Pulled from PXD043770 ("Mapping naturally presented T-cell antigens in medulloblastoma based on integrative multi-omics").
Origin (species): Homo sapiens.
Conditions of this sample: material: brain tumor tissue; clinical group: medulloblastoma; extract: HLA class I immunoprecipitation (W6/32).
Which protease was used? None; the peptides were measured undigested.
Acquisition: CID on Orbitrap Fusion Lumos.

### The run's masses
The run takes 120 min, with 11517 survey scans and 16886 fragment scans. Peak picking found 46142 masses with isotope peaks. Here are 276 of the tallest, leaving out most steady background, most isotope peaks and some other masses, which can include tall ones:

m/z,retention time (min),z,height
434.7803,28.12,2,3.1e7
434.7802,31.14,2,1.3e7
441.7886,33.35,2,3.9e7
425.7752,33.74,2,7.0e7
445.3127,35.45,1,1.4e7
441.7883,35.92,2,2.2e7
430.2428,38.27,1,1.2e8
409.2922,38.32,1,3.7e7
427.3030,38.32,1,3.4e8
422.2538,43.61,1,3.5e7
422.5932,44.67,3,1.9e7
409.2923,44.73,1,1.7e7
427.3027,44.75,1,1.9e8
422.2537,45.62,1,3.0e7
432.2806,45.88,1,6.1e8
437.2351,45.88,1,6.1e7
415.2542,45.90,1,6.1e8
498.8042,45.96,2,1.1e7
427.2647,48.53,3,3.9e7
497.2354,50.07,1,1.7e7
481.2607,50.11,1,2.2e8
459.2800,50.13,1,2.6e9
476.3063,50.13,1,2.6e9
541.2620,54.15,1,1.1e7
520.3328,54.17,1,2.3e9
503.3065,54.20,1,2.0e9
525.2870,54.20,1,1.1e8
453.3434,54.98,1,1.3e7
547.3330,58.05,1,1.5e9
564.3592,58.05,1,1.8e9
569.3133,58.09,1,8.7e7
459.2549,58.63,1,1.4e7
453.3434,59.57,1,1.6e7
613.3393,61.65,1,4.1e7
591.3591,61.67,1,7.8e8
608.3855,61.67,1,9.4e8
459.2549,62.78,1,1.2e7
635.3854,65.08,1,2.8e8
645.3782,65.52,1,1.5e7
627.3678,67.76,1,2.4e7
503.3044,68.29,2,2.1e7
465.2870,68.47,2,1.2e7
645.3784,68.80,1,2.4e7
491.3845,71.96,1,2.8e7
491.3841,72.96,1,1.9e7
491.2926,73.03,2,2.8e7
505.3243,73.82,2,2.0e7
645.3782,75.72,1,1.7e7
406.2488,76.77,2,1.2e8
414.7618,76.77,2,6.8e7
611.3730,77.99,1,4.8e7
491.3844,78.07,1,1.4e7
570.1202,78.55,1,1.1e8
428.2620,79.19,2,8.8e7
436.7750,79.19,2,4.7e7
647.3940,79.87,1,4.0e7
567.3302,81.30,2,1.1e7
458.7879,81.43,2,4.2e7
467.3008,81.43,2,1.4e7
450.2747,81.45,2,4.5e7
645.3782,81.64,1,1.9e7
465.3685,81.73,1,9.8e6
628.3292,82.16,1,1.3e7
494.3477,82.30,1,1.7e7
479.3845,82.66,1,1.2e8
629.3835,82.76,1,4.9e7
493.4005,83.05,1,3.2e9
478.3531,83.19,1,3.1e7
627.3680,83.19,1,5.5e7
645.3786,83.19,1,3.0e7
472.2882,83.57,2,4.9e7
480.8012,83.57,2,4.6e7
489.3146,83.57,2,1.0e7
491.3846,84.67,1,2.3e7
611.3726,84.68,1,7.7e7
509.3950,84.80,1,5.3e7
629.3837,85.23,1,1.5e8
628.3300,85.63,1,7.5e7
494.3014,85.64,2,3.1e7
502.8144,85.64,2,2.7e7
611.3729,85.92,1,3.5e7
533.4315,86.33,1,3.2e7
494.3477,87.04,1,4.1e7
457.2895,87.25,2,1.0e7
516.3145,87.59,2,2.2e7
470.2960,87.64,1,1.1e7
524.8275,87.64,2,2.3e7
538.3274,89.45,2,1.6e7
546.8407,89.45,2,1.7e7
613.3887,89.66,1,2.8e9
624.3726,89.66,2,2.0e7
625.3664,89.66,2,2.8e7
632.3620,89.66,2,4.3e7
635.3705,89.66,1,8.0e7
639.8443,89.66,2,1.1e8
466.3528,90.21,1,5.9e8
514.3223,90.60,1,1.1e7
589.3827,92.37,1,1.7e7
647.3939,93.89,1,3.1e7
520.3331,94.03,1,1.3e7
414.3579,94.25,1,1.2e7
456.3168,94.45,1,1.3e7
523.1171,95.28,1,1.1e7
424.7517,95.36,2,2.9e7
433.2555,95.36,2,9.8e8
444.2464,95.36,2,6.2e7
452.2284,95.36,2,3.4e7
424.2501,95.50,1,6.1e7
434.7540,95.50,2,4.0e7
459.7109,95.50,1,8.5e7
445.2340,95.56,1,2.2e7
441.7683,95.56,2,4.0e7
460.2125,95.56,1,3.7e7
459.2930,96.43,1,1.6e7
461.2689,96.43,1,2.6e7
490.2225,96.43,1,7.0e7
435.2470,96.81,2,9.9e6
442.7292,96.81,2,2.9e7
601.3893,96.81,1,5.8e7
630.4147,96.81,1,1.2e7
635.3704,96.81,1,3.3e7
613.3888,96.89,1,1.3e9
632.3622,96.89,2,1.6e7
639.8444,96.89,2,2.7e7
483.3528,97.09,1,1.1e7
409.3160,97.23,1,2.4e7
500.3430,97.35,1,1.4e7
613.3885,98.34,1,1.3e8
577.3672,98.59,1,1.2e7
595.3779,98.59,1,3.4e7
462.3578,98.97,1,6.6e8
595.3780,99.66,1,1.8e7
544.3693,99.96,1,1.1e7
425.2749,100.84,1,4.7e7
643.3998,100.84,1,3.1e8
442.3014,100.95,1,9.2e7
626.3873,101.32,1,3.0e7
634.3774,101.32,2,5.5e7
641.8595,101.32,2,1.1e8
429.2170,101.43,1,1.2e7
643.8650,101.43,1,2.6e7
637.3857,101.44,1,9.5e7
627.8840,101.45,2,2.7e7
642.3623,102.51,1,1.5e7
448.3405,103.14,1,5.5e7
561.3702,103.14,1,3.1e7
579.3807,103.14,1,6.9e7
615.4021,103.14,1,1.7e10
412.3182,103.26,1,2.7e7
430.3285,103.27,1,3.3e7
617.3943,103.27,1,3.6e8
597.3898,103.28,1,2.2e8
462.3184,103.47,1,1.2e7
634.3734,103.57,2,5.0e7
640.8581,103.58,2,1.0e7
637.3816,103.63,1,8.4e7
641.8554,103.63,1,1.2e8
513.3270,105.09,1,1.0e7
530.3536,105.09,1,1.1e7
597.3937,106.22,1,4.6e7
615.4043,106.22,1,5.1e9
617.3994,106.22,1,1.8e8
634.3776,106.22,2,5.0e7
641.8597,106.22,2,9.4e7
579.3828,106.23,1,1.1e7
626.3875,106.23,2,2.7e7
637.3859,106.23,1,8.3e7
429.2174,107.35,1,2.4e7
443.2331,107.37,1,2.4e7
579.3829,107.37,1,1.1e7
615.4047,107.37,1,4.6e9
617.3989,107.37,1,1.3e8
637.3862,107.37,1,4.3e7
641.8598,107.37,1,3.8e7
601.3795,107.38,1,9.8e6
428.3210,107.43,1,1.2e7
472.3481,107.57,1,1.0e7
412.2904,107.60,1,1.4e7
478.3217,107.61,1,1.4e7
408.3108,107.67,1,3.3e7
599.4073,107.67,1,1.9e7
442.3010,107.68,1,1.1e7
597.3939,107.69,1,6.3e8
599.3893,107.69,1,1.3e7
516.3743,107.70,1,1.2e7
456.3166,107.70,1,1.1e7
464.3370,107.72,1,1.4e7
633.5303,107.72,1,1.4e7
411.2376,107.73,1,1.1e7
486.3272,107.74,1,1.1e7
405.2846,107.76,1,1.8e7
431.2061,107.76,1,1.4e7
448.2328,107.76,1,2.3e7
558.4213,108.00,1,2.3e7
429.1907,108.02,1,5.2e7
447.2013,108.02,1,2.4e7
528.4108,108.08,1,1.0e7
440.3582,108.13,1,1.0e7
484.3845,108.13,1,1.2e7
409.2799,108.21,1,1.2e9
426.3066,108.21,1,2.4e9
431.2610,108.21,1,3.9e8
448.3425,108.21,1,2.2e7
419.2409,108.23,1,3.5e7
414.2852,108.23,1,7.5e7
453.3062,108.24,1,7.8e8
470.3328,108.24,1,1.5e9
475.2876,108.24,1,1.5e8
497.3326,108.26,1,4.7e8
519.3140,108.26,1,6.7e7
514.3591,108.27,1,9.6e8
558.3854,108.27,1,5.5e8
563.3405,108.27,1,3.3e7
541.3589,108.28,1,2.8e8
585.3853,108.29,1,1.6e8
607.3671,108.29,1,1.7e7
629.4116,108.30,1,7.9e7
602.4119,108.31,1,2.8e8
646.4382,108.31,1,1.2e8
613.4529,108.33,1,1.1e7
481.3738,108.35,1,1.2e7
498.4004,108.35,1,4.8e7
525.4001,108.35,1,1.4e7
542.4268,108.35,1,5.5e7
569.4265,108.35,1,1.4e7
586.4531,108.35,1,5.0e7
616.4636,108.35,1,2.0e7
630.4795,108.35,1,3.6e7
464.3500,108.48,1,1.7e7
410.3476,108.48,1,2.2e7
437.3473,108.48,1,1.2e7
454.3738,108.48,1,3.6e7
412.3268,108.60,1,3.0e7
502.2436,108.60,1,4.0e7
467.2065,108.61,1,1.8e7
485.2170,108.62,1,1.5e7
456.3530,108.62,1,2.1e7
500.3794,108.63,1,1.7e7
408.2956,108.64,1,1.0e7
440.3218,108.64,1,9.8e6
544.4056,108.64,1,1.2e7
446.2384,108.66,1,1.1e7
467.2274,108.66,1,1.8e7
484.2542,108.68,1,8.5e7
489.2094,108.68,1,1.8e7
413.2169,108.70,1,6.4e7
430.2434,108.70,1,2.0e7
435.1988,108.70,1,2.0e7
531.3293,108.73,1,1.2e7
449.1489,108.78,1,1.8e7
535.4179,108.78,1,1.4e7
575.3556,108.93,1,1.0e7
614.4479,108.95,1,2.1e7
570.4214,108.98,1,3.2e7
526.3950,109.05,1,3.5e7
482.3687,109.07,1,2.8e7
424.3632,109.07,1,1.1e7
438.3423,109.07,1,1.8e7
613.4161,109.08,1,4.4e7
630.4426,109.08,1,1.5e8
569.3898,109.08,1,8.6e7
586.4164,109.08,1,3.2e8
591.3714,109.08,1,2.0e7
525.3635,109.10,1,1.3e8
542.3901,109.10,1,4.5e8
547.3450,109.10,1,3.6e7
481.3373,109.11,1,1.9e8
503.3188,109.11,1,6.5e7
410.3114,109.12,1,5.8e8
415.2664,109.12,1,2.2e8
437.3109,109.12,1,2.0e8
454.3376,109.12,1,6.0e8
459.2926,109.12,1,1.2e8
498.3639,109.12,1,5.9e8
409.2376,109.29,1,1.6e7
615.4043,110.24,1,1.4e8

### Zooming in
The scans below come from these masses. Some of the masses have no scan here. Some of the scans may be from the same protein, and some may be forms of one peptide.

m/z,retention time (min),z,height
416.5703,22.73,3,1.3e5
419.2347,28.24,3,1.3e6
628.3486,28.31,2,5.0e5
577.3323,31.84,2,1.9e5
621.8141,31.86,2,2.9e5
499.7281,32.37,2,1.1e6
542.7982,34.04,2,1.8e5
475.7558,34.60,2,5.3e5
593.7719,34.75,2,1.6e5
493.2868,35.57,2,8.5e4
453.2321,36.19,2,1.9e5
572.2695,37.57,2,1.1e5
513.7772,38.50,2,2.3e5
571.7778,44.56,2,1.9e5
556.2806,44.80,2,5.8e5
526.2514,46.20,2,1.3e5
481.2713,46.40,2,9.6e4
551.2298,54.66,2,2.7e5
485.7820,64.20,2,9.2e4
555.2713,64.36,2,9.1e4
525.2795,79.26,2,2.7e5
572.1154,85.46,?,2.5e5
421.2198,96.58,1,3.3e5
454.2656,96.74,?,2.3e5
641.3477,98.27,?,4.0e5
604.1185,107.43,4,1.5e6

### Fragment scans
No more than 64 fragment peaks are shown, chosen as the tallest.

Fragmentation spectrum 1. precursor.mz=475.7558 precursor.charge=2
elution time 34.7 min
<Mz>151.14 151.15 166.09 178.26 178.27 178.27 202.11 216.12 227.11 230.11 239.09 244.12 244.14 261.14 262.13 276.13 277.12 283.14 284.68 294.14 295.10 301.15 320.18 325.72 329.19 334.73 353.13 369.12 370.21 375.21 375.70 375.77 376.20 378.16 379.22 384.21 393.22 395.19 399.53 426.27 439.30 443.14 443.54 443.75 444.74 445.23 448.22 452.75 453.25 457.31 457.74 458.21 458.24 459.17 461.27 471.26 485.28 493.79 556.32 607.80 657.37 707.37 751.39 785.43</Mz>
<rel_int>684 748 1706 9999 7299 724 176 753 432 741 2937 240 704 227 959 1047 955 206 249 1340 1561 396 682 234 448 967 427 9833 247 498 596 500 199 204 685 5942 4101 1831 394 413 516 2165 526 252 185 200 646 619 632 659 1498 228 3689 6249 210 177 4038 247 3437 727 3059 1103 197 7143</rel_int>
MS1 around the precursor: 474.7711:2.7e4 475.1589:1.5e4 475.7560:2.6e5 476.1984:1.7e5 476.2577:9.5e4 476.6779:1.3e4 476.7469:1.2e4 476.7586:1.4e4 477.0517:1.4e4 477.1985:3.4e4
Interpreted peaks: 166.09 y1, 294.14 y2, 395.19 y3, 707.37 y7, 244.14 b2, 485.28 b5, 556.32 b6, 657.37 b7, 329.19 b7 2+, 785.43 b8, 393.22 b8 2+, 276.13 y2-H2O, 277.12 y2-NH3, 378.16 y3-NH3, 448.22 y4-H2O, 227.11 b2-NH3, 320.18 b7-H2O 2+, 384.21 b8-H2O 2+, 283.14 int(ATQ-H2O), 301.15 int(ATQ)
Ranked matches:
- SRAGIATQF [confident, 99%]
From: Zinc finger protein 148 (ZNF148, Q9UQR1)

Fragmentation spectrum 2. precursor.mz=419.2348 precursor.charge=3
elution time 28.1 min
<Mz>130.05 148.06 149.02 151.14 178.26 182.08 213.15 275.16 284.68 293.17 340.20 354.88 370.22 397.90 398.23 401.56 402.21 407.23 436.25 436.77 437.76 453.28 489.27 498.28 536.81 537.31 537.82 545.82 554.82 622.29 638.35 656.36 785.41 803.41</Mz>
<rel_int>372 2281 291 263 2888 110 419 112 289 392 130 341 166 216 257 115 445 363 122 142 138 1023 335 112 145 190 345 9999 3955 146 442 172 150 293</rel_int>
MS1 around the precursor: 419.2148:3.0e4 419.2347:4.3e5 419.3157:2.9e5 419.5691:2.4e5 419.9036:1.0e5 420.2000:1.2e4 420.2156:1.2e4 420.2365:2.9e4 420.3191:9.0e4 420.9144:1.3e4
Interpreted peaks: 148.06 y1, 803.41 y7, 402.21 y7 2+, 340.20 b3, 453.28 b4, 498.28 b9 2+, 554.82 b10 2+, 130.05 y1-H2O, 785.41 y7-H2O, 436.25 b4-NH3, 489.27 b9-H2O 2+, 545.82 b10-H2O 2+, 656.36 int(PSKETI)
Ranked matches:
- KNPLPSKETIE [fairly confident, 90%]
From: Thymosin beta-4 (TMSB4X, P62328)

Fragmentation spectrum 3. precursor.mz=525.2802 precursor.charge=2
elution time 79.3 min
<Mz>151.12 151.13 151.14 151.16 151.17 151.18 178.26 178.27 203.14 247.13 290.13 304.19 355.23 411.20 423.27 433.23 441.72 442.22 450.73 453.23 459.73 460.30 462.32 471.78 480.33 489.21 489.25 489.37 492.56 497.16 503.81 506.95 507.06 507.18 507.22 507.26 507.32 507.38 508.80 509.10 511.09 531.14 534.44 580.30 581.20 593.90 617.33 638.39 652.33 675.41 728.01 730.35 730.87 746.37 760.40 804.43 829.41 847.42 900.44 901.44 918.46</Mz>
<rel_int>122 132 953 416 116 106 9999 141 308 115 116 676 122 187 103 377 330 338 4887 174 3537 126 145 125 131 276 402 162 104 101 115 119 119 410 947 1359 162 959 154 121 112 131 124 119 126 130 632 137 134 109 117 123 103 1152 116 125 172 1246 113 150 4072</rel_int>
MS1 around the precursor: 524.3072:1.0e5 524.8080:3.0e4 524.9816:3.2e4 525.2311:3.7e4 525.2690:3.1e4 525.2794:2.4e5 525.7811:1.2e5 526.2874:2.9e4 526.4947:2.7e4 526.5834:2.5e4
Interpreted peaks: 203.14 y2, 304.19 y3, 433.23 y4, 580.30 y5, 355.23 b3, 617.33 b5, 746.37 b6, 847.42 b7, 918.46 b8, 453.23 b4-NH3, 829.41 b7-H2O, 900.44 b8-H2O
Ranked matches:
- QILDFETAL [confident, 99%]
From: Endothelin-converting enzyme 1 (ECE1, P42892)

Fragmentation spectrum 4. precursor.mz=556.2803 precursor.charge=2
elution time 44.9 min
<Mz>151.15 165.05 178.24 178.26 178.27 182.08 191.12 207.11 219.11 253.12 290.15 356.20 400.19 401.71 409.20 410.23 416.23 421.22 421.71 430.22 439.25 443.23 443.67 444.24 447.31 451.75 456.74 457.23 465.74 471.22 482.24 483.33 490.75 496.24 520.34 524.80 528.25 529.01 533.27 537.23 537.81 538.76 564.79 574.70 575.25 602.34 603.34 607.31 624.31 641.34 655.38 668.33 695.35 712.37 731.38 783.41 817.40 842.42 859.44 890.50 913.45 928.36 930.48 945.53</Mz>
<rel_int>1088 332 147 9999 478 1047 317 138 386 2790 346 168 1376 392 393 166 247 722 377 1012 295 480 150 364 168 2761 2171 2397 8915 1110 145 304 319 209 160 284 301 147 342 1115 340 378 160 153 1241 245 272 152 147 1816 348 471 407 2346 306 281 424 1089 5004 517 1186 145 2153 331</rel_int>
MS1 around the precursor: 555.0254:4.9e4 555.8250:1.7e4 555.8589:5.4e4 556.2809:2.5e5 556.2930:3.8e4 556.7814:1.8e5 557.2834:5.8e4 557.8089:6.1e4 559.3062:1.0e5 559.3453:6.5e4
Interpreted peaks: 182.08 y1, 253.12 y2, 400.19 y3, 471.22 y4, 528.25 b4, 641.34 b5, 712.37 b6, 859.44 b7, 430.22 b7 2+, 930.48 b8, 465.74 b8 2+, 624.31 b5-NH3, 695.35 b6-NH3, 842.42 b7-NH3, 421.22 b7-H2O 2+, 421.71 b7-NH3 2+, 913.45 b8-NH3, 456.74 b8-H2O 2+, 457.23 b8-NH3 2+, 191.12 int(AF-CO), 219.11 int(AF), 290.15 int(AFA)
Ranked matches:
- QRQDIAFAY [confident, 99%]
From: Annexin A2 (ANXA2, P07355)

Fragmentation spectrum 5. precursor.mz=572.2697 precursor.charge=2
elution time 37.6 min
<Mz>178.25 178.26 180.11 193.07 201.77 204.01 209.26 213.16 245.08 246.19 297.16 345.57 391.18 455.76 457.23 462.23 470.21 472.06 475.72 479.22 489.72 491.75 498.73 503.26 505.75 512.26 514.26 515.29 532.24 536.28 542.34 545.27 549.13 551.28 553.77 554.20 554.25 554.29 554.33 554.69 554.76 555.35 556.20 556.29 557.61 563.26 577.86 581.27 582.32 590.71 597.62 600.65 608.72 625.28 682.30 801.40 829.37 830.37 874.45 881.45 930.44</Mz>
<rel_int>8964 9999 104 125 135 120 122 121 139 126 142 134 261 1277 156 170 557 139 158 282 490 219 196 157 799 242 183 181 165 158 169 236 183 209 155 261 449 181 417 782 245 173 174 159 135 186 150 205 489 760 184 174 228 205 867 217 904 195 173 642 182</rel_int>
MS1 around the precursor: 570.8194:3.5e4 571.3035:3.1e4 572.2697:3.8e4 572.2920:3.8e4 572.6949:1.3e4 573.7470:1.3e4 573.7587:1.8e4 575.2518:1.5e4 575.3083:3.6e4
Interpreted peaks: 391.18 y3, 625.28 y5, 682.30 y6, 829.37 y7, 479.22 y8 2+, 462.23 b4, 881.45 b8, 505.75 b9 2+, 245.08 y2-H2O, 470.21 y8-H2O 2+, 297.16 b3-H2O, 563.26 precursor-H2O 2+
Ranked matches:
- VSQFGSFKED [fairly confident, 90%]
From: Microtubule-associated protein 1B (MAP1B, P46821)

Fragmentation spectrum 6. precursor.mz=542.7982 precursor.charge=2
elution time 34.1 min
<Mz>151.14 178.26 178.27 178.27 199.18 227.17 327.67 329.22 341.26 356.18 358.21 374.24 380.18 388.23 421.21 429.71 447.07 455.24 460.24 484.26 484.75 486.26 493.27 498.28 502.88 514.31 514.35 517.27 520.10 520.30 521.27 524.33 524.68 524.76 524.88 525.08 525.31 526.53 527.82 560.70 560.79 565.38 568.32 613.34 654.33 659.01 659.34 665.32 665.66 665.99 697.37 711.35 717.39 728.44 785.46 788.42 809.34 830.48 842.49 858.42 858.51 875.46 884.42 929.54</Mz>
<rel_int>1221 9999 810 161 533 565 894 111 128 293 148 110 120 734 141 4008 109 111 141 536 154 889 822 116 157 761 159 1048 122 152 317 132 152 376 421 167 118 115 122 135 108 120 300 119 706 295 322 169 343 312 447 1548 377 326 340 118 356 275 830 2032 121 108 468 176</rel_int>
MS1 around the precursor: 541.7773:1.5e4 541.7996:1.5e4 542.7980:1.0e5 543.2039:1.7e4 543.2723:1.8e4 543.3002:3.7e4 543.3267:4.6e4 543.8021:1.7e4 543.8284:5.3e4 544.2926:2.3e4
Interpreted peaks: 388.23 y3, 517.27 y4, 654.33 y5, 327.67 y5 2+, 711.35 y6, 356.18 y6 2+, 858.42 y7, 429.71 y7 2+, 486.26 y8 2+, 227.17 b2, 374.24 b3, 568.32 b5, 697.37 b6, 484.26 b8 2+, 199.18 a2, 455.24 int(LFGH)
Ranked matches:
- ILFGHENRV [confident, 99%]
From: Guanine nucleotide-binding protein subunit beta-5 (GNB5, O14775)

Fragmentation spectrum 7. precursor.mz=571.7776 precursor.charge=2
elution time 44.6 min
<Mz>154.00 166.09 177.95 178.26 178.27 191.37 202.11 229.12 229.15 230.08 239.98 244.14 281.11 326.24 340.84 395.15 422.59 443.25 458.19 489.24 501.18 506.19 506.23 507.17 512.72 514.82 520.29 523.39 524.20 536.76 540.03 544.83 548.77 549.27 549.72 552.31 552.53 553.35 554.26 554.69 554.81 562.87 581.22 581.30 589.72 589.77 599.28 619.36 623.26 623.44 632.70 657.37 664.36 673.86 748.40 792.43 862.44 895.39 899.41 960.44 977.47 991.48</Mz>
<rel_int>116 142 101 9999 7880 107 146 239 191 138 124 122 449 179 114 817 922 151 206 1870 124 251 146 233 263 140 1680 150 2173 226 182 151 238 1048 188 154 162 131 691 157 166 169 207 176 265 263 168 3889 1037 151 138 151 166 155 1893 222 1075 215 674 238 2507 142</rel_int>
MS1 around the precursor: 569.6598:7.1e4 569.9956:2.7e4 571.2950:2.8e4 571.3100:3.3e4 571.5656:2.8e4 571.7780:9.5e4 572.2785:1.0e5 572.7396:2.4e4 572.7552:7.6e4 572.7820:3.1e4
Interpreted peaks: 166.09 y1, 281.11 y2, 395.15 y3, 524.20 y4, 623.26 y5, 899.41 y7, 244.14 b2, 520.29 b4, 619.36 b5, 748.40 b6, 862.44 b7, 977.47 b8, 489.24 b8 2+, 506.19 y4-H2O, 507.17 y4-NH3, 960.44 b8-NH3, 229.12 int(VE), 230.08 int(ND), 458.19 int(VEND)
Ranked matches:
- SRIYVENDF [confident, 99%]
From: Integrin alpha-IIb (ITGA2B, P08514)

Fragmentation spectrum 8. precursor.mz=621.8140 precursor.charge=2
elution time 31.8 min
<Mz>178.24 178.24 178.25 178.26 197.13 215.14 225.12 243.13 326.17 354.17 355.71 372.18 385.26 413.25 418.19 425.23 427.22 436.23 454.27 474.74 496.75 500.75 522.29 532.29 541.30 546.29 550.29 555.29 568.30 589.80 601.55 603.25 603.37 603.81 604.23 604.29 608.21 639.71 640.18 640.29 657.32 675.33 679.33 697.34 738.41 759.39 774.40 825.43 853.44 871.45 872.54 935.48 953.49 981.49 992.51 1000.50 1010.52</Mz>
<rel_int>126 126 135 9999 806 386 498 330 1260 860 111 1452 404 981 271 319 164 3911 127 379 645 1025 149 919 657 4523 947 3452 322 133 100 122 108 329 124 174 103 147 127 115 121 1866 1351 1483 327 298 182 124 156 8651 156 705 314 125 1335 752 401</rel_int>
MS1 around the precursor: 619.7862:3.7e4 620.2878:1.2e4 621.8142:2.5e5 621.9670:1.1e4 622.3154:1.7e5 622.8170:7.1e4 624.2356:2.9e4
Interpreted peaks: 418.19 y4, 546.29 y5, 675.33 y6, 774.40 y7, 871.45 y8, 436.23 y8 2+, 1000.50 y9, 500.75 y9 2+, 243.13 b2, 372.18 b3, 568.30 b5, 697.34 b6, 825.43 b7, 953.49 b8, 1010.52 b9, 555.29 b10 2+, 657.32 y6-H2O, 853.44 y8-H2O, 427.22 y8-H2O 2+, 225.12 b2-H2O, 354.17 b3-H2O, 550.29 b5-H2O, 679.33 b6-H2O, 935.48 b8-H2O, 992.51 b9-H2O, 496.75 b9-H2O 2+, 215.14 a2, 197.13 int(PV), 326.17 int(EPV), 413.25 int(KQGV), 454.27 int(PVEK)
Ranked matches:
- ELEPVEKQGVD [confident, 99%]
From: Microtubule-associated protein 1B (MAP1B, P46821)

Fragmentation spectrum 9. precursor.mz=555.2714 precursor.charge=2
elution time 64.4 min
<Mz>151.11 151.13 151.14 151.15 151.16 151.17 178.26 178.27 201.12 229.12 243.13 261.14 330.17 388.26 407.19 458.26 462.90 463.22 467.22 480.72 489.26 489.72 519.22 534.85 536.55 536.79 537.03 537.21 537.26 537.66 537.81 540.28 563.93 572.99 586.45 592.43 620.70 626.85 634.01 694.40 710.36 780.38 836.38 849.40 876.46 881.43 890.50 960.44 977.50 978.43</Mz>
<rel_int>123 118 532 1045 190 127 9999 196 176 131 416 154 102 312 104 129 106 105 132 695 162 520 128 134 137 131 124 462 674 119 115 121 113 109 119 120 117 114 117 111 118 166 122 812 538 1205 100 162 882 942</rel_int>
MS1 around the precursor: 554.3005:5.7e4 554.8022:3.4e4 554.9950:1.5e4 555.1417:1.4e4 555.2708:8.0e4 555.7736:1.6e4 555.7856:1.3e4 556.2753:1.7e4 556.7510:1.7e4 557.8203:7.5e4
Interpreted peaks: 261.14 y2, 537.26 y4, 780.38 y6, 881.43 y7, 229.12 b2, 330.17 b3, 458.26 b4, 849.40 b7, 978.43 b8, 489.72 b8 2+, 243.13 y2-H2O, 977.50 y8-NH3, 960.44 b8-H2O, 480.72 b8-H2O 2+, 201.12 a2
Ranked matches:
- DLTKDFEEL [confident, 99%]
From: Microtubule-associated protein 1B (MAP1B, P46821)

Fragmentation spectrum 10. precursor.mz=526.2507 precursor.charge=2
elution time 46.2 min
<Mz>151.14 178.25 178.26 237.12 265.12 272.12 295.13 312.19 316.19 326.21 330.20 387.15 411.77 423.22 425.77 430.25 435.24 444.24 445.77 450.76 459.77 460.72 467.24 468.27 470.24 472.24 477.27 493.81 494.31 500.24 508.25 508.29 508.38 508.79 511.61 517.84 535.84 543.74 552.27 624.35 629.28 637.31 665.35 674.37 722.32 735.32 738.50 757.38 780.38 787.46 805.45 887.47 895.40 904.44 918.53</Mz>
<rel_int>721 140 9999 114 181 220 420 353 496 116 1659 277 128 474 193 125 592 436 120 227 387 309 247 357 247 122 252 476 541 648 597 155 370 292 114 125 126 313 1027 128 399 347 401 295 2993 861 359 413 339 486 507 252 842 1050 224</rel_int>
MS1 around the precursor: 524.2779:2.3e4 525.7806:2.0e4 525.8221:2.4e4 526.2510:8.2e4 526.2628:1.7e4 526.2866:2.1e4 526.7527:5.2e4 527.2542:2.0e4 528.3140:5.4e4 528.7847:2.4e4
Interpreted peaks: 295.13 y2, 423.22 y3, 552.27 y4, 665.35 y5, 780.38 y6, 895.40 y7, 272.12 b3, 387.15 b4, 500.24 b5, 629.28 b6, 757.38 b7, 904.44 b8, 472.24 a5
Ranked matches:
- GVDDIEKFE [confident, 99%]
From: Microtubule-associated protein 1B (MAP1B, P46821)

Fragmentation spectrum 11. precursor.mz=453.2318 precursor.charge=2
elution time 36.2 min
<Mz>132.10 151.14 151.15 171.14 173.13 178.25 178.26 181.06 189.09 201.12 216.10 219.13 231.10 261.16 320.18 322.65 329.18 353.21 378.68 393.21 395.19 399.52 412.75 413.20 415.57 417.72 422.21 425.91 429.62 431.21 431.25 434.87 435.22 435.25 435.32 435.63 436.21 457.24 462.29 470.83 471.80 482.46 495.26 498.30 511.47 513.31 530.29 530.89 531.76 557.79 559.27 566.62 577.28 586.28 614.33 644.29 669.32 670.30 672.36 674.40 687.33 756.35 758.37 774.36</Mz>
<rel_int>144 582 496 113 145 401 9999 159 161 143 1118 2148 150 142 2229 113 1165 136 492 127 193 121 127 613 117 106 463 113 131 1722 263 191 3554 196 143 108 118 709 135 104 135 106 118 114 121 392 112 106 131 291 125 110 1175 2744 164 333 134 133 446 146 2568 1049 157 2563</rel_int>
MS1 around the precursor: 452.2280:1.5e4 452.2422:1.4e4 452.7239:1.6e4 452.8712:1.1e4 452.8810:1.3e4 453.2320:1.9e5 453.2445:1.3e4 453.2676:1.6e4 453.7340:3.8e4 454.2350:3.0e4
Interpreted peaks: 132.10 y1, 219.13 y2, 320.18 y3, 577.28 y5, 216.10 b2, 329.18 b3, 457.24 b4, 586.28 b5, 687.33 b6, 774.36 b7, 201.12 y2-H2O, 431.21 y4-H2O, 559.27 y5-H2O, 672.36 y6-H2O, 669.32 b6-H2O, 670.30 b6-NH3, 756.35 b7-H2O, 189.09 int(TS), 231.10 int(ET)
Ranked matches:
- SQIQETSI [confident, 99%]
From: Microtubule-associated protein 4 (MAP4, P27816)

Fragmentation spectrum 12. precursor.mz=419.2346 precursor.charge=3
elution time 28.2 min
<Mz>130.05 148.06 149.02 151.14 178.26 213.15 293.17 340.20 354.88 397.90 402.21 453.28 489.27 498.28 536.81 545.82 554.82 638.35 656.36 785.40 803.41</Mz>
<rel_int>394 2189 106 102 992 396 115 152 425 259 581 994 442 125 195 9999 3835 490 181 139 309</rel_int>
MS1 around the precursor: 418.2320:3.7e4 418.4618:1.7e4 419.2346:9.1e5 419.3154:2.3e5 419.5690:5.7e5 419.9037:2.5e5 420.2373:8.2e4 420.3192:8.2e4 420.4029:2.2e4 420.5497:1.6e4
Same precursor as scan 2 and at about the same time. Recurring here: scan 2's b3, b4, b9 2+, b10 2+, y1, y7 and y7 2+.
Interpreted peaks: 148.06 y1, 803.41 y7, 402.21 y7 2+, 340.20 b3, 453.28 b4, 498.28 b9 2+, 554.82 b10 2+, 130.05 y1-H2O, 785.40 y7-H2O, 489.27 b9-H2O 2+, 545.82 b10-H2O 2+, 656.36 int(PSKETI)
Ranked matches:
- KNPLPSKETIE [fairly confident, 90%]
From: Thymosin beta-4 (TMSB4X, P62328)

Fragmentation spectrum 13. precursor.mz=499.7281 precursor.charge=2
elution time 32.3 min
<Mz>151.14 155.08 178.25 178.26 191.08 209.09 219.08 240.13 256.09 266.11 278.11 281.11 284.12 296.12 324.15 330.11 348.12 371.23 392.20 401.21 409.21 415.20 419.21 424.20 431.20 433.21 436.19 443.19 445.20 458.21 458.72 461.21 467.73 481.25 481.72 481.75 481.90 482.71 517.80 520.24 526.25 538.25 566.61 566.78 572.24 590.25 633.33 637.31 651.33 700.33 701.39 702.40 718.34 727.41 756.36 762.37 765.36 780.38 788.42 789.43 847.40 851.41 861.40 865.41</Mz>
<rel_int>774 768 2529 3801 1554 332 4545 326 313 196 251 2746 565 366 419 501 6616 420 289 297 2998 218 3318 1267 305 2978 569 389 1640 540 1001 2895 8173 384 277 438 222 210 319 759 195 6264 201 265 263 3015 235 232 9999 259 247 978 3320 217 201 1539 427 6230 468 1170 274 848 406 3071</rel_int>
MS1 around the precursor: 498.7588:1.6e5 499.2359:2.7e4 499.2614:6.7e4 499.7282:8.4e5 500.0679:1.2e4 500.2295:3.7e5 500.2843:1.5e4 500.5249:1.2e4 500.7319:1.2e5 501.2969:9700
Interpreted peaks: 281.11 y2, 409.21 y3, 538.25 y4, 651.33 y5, 780.38 y6, 851.41 y7, 219.08 b2, 348.12 b3, 461.21 b4, 590.25 b5, 718.34 b6, 865.41 b7, 433.21 b7 2+, 520.24 y4-H2O, 633.33 y5-H2O, 762.37 y6-H2O, 155.08 b2-CH4SO, 284.12 b3-CH4SO, 330.11 b3-H2O, 443.19 b4-H2O, 526.25 b5-CH4SO, 572.24 b5-H2O, 700.33 b6-H2O, 847.40 b7-H2O, 424.20 b7-H2O 2+, 191.08 a2, 467.73 precursor-CH4SO 2+, 371.23 int(IEK)
Ranked matches:
- M[+15.9949]AEIEKFD [confident, 99%]
From: Thymosin beta-4 (TMSB4X, P62328) (or a close relative)

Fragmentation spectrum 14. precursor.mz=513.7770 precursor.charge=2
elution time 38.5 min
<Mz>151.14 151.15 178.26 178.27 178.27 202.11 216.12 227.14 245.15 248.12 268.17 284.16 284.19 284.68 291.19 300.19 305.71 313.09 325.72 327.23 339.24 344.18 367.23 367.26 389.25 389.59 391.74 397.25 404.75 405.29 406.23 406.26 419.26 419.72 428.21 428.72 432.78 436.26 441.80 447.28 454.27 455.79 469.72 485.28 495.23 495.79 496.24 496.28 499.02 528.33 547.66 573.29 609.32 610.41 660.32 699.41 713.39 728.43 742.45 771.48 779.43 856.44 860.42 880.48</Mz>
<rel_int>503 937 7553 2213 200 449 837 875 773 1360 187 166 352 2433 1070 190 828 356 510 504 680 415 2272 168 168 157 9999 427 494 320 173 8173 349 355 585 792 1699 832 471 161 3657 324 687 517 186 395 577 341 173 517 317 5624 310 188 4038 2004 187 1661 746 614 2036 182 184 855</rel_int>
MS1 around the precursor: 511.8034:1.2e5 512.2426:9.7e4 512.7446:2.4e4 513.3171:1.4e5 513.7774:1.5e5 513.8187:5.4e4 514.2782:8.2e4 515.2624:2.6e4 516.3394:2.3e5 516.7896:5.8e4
Interpreted peaks: 248.12 y2, 573.29 y5, 660.32 y6, 856.44 y8, 268.17 b3, 367.23 b4, 454.27 b5, 779.43 b8, 880.48 b9, 436.26 b5-H2O, 339.24 a4, 284.16 int(PVS), 609.32 int(PVSPEV)
Ranked matches:
- VAPVSPEVTQ [confident, 99%]
From: Microtubule-associated protein 1B (MAP1B, P46821)

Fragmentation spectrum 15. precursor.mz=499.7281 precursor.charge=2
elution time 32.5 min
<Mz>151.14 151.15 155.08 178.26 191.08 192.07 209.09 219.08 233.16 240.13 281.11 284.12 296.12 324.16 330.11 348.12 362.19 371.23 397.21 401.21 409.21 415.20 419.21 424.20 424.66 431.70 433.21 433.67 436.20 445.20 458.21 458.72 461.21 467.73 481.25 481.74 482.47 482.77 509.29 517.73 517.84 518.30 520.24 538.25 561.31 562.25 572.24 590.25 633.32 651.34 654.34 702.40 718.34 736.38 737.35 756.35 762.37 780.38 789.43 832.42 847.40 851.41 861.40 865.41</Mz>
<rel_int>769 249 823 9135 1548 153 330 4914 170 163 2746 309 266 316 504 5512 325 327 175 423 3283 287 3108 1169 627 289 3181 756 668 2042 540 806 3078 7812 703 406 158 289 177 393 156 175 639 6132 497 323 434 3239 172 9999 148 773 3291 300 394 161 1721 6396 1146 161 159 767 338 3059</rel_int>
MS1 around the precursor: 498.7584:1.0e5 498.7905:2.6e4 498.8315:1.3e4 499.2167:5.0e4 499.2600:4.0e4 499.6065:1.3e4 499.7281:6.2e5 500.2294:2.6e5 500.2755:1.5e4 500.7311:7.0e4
The same precursor as scan 13 and at about the same time. The peaks in common include that scan's b7, b7 2+, y2, y3, y4, y5, y6 and y7.
Interpreted peaks: 281.11 y2, 409.21 y3, 538.25 y4, 651.34 y5, 780.38 y6, 851.41 y7, 219.08 b2, 348.12 b3, 461.21 b4, 590.25 b5, 718.34 b6, 865.41 b7, 433.21 b7 2+, 520.24 y4-H2O, 633.32 y5-H2O, 762.37 y6-H2O, 155.08 b2-CH4SO, 284.12 b3-CH4SO, 330.11 b3-H2O, 397.21 b4-CH4SO, 572.24 b5-H2O, 654.34 b6-CH4SO, 847.40 b7-H2O, 424.20 b7-H2O 2+, 191.08 a2, 562.25 a5, 467.73 precursor-CH4SO 2+, 371.23 int(IEK), 518.30 int(IEKF)
Ranked matches:
- M[+15.9949]AEIEKFD [confident, 99%]
From: Thymosin beta-4 (TMSB4X, P62328) (or a close relative)

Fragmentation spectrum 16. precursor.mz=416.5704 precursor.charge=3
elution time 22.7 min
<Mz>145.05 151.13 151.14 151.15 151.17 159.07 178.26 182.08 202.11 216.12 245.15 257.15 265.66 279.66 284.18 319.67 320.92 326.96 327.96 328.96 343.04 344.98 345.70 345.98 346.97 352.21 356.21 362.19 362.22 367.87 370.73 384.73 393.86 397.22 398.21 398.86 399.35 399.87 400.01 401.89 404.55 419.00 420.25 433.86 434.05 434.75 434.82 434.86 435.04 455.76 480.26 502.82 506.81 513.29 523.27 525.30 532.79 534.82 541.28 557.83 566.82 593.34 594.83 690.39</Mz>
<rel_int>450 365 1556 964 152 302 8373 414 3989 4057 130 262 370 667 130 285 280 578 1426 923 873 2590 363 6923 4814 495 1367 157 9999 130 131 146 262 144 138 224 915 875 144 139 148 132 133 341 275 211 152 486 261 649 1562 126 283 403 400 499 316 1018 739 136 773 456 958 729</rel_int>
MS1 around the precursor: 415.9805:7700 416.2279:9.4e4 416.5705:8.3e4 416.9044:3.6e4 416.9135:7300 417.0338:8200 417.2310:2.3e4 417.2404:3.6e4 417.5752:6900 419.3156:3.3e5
Interpreted peaks: 182.08 y1, 480.26 y4, 593.34 y5, 690.39 y6, 345.70 y6 2+, 279.66 b5 2+, 384.73 b7 2+, 420.25 b8 2+, 455.76 b9 2+, 541.28 b5-NH3, 319.67 b6-NH3 2+, 525.30 b10-NH3 2+
Ranked matches:
- RRTGSPLAARY [fairly confident, 90%]
From: Interferon-induced helicase C domain-containing protein 1 (IFIH1, Q9BYX4)

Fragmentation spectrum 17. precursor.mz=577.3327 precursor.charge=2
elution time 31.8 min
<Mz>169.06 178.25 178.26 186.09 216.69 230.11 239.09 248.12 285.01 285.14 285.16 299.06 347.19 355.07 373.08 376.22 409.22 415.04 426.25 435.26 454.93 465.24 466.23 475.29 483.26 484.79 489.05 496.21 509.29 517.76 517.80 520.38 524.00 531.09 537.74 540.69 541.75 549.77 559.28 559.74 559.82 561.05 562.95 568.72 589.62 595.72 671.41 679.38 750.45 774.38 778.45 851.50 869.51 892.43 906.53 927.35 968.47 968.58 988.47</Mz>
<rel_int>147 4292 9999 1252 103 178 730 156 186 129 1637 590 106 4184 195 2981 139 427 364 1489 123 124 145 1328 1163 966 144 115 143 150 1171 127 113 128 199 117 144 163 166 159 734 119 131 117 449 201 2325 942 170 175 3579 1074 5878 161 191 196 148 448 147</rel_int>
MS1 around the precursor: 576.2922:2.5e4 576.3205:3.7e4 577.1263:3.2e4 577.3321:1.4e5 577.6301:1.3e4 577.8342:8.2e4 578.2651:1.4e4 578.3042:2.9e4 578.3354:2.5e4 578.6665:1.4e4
Interpreted peaks: 248.12 y2, 376.22 y3, 475.29 y4, 671.41 y6, 869.51 y8, 435.26 y8 2+, 968.58 y9, 484.79 y9 2+, 186.09 b2, 285.16 b3, 483.26 b5, 679.38 b7, 778.45 b8, 906.53 b9, 517.80 b10 2+, 230.11 y2-H2O, 851.50 y8-H2O, 426.25 y8-H2O 2+, 169.06 b2-NH3, 465.24 b5-H2O, 466.23 b5-NH3, 509.29 b10-NH3 2+, 750.45 a8
Ranked matches:
- GQVPTPVVKQT [confident, 99%]
From: Microtubule-associated protein 1B (MAP1B, P46821)

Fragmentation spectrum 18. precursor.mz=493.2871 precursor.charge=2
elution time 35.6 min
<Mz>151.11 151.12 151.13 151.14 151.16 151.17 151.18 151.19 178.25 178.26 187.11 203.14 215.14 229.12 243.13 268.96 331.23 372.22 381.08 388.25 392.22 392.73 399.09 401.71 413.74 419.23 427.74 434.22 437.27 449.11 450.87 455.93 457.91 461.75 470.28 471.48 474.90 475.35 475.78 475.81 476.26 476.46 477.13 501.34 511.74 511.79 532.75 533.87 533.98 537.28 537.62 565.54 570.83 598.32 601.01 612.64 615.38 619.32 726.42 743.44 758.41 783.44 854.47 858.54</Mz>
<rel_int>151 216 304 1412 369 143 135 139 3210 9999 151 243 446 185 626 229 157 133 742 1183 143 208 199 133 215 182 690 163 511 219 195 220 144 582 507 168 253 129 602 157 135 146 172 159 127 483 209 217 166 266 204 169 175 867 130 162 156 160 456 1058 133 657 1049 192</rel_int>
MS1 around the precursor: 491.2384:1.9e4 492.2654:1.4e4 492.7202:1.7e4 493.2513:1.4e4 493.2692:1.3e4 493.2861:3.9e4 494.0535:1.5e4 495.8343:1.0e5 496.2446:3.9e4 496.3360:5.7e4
Interpreted peaks: 203.14 y2, 331.23 y3, 388.25 y4, 501.34 y5, 615.38 y6, 743.44 y7, 372.22 y7 2+, 243.13 b2, 598.32 b5, 783.44 b7, 392.22 b7 2+, 854.47 b8, 427.74 b8 2+, 726.42 y7-NH3, 419.23 b8-NH3 2+, 215.14 a2
Ranked matches:
- IEQNLGKAL [confident, 99%]
From: Microtubule-associated protein 1B (MAP1B, P46821)

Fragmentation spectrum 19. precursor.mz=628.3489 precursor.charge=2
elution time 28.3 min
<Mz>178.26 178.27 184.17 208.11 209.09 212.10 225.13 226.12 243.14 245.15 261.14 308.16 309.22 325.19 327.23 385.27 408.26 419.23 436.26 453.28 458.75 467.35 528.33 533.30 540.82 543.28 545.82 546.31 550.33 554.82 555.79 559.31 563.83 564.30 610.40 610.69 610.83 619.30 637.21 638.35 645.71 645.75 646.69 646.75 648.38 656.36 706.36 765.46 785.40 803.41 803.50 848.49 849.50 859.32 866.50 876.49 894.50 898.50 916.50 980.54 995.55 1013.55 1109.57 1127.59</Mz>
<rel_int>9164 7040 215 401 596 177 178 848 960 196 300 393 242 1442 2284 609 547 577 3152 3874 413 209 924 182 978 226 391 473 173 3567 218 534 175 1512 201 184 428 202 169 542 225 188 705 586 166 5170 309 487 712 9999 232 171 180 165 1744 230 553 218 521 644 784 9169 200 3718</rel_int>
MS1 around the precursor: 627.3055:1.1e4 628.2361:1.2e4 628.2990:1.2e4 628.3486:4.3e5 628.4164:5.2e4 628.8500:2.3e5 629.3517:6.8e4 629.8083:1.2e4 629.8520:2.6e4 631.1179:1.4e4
The same neutral mass as scan 2, at another charge and at about the same time. Shared peaks include scan 2's b4, b10 2+ and y7.
Interpreted peaks: 261.14 y2, 706.36 y6, 803.41 y7, 916.50 y8, 458.75 y8 2+, 1013.55 y9, 1127.59 y10, 564.30 y10 2+, 243.14 b2, 453.28 b4, 550.33 b5, 765.46 b7, 894.50 b8, 995.55 b9, 554.82 b10 2+, 785.40 y7-H2O, 898.50 y8-H2O, 1109.57 y10-H2O, 225.13 b2-H2O, 226.12 b2-NH3, 436.26 b4-NH3, 533.30 b5-NH3, 876.49 b8-H2O, 545.82 b10-H2O 2+, 546.31 b10-NH3 2+, 212.10 int(NP), 325.19 int(NPL), 543.28 int(PSKET), 656.36 int(PSKETI)
Ranked matches:
- KNPLPSKETIE [confident, 99%]
From: Thymosin beta-4 (TMSB4X, P62328)

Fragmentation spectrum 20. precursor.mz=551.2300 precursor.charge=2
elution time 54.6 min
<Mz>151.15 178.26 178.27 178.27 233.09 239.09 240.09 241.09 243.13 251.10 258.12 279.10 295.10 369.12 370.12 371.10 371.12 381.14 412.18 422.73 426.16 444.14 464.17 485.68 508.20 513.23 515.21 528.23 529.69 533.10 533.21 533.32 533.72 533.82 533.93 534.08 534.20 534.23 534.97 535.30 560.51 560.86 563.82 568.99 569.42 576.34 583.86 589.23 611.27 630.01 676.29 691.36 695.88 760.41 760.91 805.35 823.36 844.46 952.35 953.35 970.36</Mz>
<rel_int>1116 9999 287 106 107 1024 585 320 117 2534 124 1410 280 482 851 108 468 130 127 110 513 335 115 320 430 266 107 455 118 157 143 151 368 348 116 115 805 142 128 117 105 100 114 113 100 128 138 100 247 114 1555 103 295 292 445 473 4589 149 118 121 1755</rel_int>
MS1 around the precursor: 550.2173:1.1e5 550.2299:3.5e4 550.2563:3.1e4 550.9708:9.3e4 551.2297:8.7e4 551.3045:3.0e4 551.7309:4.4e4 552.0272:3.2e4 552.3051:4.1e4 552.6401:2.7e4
Interpreted peaks: 513.23 y4, 676.29 y5, 823.36 y6, 412.18 y6 2+, 279.10 b2, 426.16 b3, 589.23 b4, 970.36 b7, 485.68 b7 2+, 243.13 y2-H2O, 805.35 y6-H2O, 952.35 b7-H2O, 251.10 a2, 953.35 b7-H2O isotope
Ranked matches:
- DYFYHDEL [confident, 98%]
From: Reticulocalbin-2 (RCN2, Q14257)

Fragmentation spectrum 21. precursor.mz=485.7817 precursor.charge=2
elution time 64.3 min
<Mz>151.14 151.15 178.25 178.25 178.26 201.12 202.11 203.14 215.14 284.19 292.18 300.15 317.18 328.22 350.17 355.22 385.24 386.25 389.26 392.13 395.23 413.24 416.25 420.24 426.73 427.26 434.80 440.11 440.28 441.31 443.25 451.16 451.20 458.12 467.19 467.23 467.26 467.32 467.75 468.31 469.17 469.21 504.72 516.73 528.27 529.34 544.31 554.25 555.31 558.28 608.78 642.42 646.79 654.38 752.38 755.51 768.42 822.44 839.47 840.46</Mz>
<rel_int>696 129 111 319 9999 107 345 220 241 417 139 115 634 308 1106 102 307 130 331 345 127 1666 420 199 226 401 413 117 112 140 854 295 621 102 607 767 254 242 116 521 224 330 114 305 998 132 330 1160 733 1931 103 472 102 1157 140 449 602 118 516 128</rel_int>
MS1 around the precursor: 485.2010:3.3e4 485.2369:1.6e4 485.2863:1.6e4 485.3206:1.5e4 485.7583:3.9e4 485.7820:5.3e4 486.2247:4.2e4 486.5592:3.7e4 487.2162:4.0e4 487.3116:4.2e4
Interpreted peaks: 203.14 y2, 317.18 y3, 416.25 y4, 544.31 y5, 427.26 b4, 555.31 b5, 654.38 b6, 768.42 b7, 839.47 b8, 300.15 y3-NH3, 822.44 b8-NH3
Ranked matches:
- ALLEQVNAL [confident, 99%]
From: Dynactin subunit 3 (DCTN3, O75935)
Probably co-isolated: SILEDPPSI [z=2] - 201.12 b2, 413.24 y4, 443.25 b4, 528.27 y5, 558.28 b5, 752.38 b7

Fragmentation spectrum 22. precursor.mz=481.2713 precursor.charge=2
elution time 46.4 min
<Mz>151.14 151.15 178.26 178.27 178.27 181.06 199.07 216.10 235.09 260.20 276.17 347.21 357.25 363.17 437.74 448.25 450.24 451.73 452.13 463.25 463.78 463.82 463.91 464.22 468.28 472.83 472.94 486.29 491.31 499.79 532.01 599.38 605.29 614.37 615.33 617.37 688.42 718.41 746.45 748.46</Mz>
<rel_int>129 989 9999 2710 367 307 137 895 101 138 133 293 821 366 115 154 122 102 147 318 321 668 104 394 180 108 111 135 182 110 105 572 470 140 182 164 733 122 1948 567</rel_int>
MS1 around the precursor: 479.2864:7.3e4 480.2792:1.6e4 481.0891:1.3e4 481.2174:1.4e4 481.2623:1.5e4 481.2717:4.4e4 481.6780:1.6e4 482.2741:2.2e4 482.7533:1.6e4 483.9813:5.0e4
Interpreted peaks: 260.20 y2, 357.25 y3, 486.29 y4, 599.38 y5, 746.45 y6, 216.10 b2, 363.17 b3, 605.29 b5, 468.28 y4-H2O, 199.07 b2-NH3
Ranked matches:
- SQFIEPKI [confident, 99%]
From: Zinc finger and BTB domain-containing protein 12 (ZBTB12, Q9Y330)

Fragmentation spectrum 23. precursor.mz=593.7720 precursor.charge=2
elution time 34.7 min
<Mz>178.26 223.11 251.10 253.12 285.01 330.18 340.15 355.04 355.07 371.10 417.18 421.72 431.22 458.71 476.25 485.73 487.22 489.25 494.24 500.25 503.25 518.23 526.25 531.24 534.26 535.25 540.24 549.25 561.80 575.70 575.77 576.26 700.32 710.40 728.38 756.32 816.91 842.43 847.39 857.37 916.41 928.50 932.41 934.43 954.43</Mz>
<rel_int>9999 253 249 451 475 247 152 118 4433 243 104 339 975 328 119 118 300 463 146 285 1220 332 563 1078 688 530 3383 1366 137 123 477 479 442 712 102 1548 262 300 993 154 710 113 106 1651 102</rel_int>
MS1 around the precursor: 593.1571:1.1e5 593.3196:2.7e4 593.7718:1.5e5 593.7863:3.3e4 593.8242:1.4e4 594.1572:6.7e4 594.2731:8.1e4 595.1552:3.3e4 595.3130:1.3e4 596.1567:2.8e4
Interpreted peaks: 253.12 y2, 340.15 y3, 487.22 y4, 756.32 y7, 857.37 y8, 330.18 b4, 431.22 b5, 700.32 b8, 847.39 b9, 934.43 b10, 549.25 b11 2+, 916.41 b10-H2O, 458.71 b10-H2O 2+, 540.24 b11-H2O 2+, 417.18 int(PGDF)
Ranked matches:
- SGGKTPGDFSYA [confident, 99%]
From: Microtubule-associated protein 1B (MAP1B, P46821)

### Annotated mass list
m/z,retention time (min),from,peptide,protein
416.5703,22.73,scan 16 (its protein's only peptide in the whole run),RRTGSPLAARY,IFIH1 (rests on one peptide)
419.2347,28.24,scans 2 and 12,KNPLPSKETIE,TMSB4X
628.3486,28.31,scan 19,KNPLPSKETIE,TMSB4X
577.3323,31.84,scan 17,GQVPTPVVKQT,MAP1B
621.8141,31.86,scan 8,ELEPVEKQGVD,MAP1B
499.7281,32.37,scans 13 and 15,M[+15.9949]AEIEKFD,TMSB4X (or a close relative)
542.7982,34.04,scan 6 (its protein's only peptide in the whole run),ILFGHENRV,GNB5 (rests on one peptide)
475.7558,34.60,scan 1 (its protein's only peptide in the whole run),SRAGIATQF,ZNF148 (rests on one peptide)
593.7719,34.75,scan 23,SGGKTPGDFSYA,MAP1B
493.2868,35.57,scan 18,IEQNLGKAL,MAP1B
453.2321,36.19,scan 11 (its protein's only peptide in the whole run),SQIQETSI,MAP4 (rests on one peptide)
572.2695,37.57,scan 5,VSQFGSFKED,MAP1B
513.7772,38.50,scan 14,VAPVSPEVTQ,MAP1B
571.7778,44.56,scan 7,SRIYVENDF,ITGA2B
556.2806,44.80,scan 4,QRQDIAFAY,ANXA2
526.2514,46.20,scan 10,GVDDIEKFE,MAP1B
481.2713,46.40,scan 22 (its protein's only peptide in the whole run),SQFIEPKI,ZBTB12 (rests on one peptide)
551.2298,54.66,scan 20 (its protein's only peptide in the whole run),DYFYHDEL,RCN2 (rests on one peptide)
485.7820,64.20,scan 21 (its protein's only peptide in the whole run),ALLEQVNAL,DCTN3 (rests on one peptide)
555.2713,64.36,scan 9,DLTKDFEEL,MAP1B
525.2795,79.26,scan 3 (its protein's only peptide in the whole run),QILDFETAL,ECE1 (rests on one peptide)
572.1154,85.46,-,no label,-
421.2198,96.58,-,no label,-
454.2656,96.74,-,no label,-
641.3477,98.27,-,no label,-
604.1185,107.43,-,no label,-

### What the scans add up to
- Scans 2, 12, 13, 15 and 19: 2 peptides of Thymosin beta-4 (TMSB4X, P62328). These scans cover residues 7-14 and 26-36 of its 44 residues. 1 of the peptides could also come from a close relative.
- Scans 5, 8, 9, 10, 14, 17, 18 and 23: 8 peptides of Microtubule-associated protein 1B (MAP1B, P46821). These scans cover residues 523-533, 835-843, 911-927, 1294-1303, 1507-1516, 1860-1871 and 2227-2235 of its 2468 residues.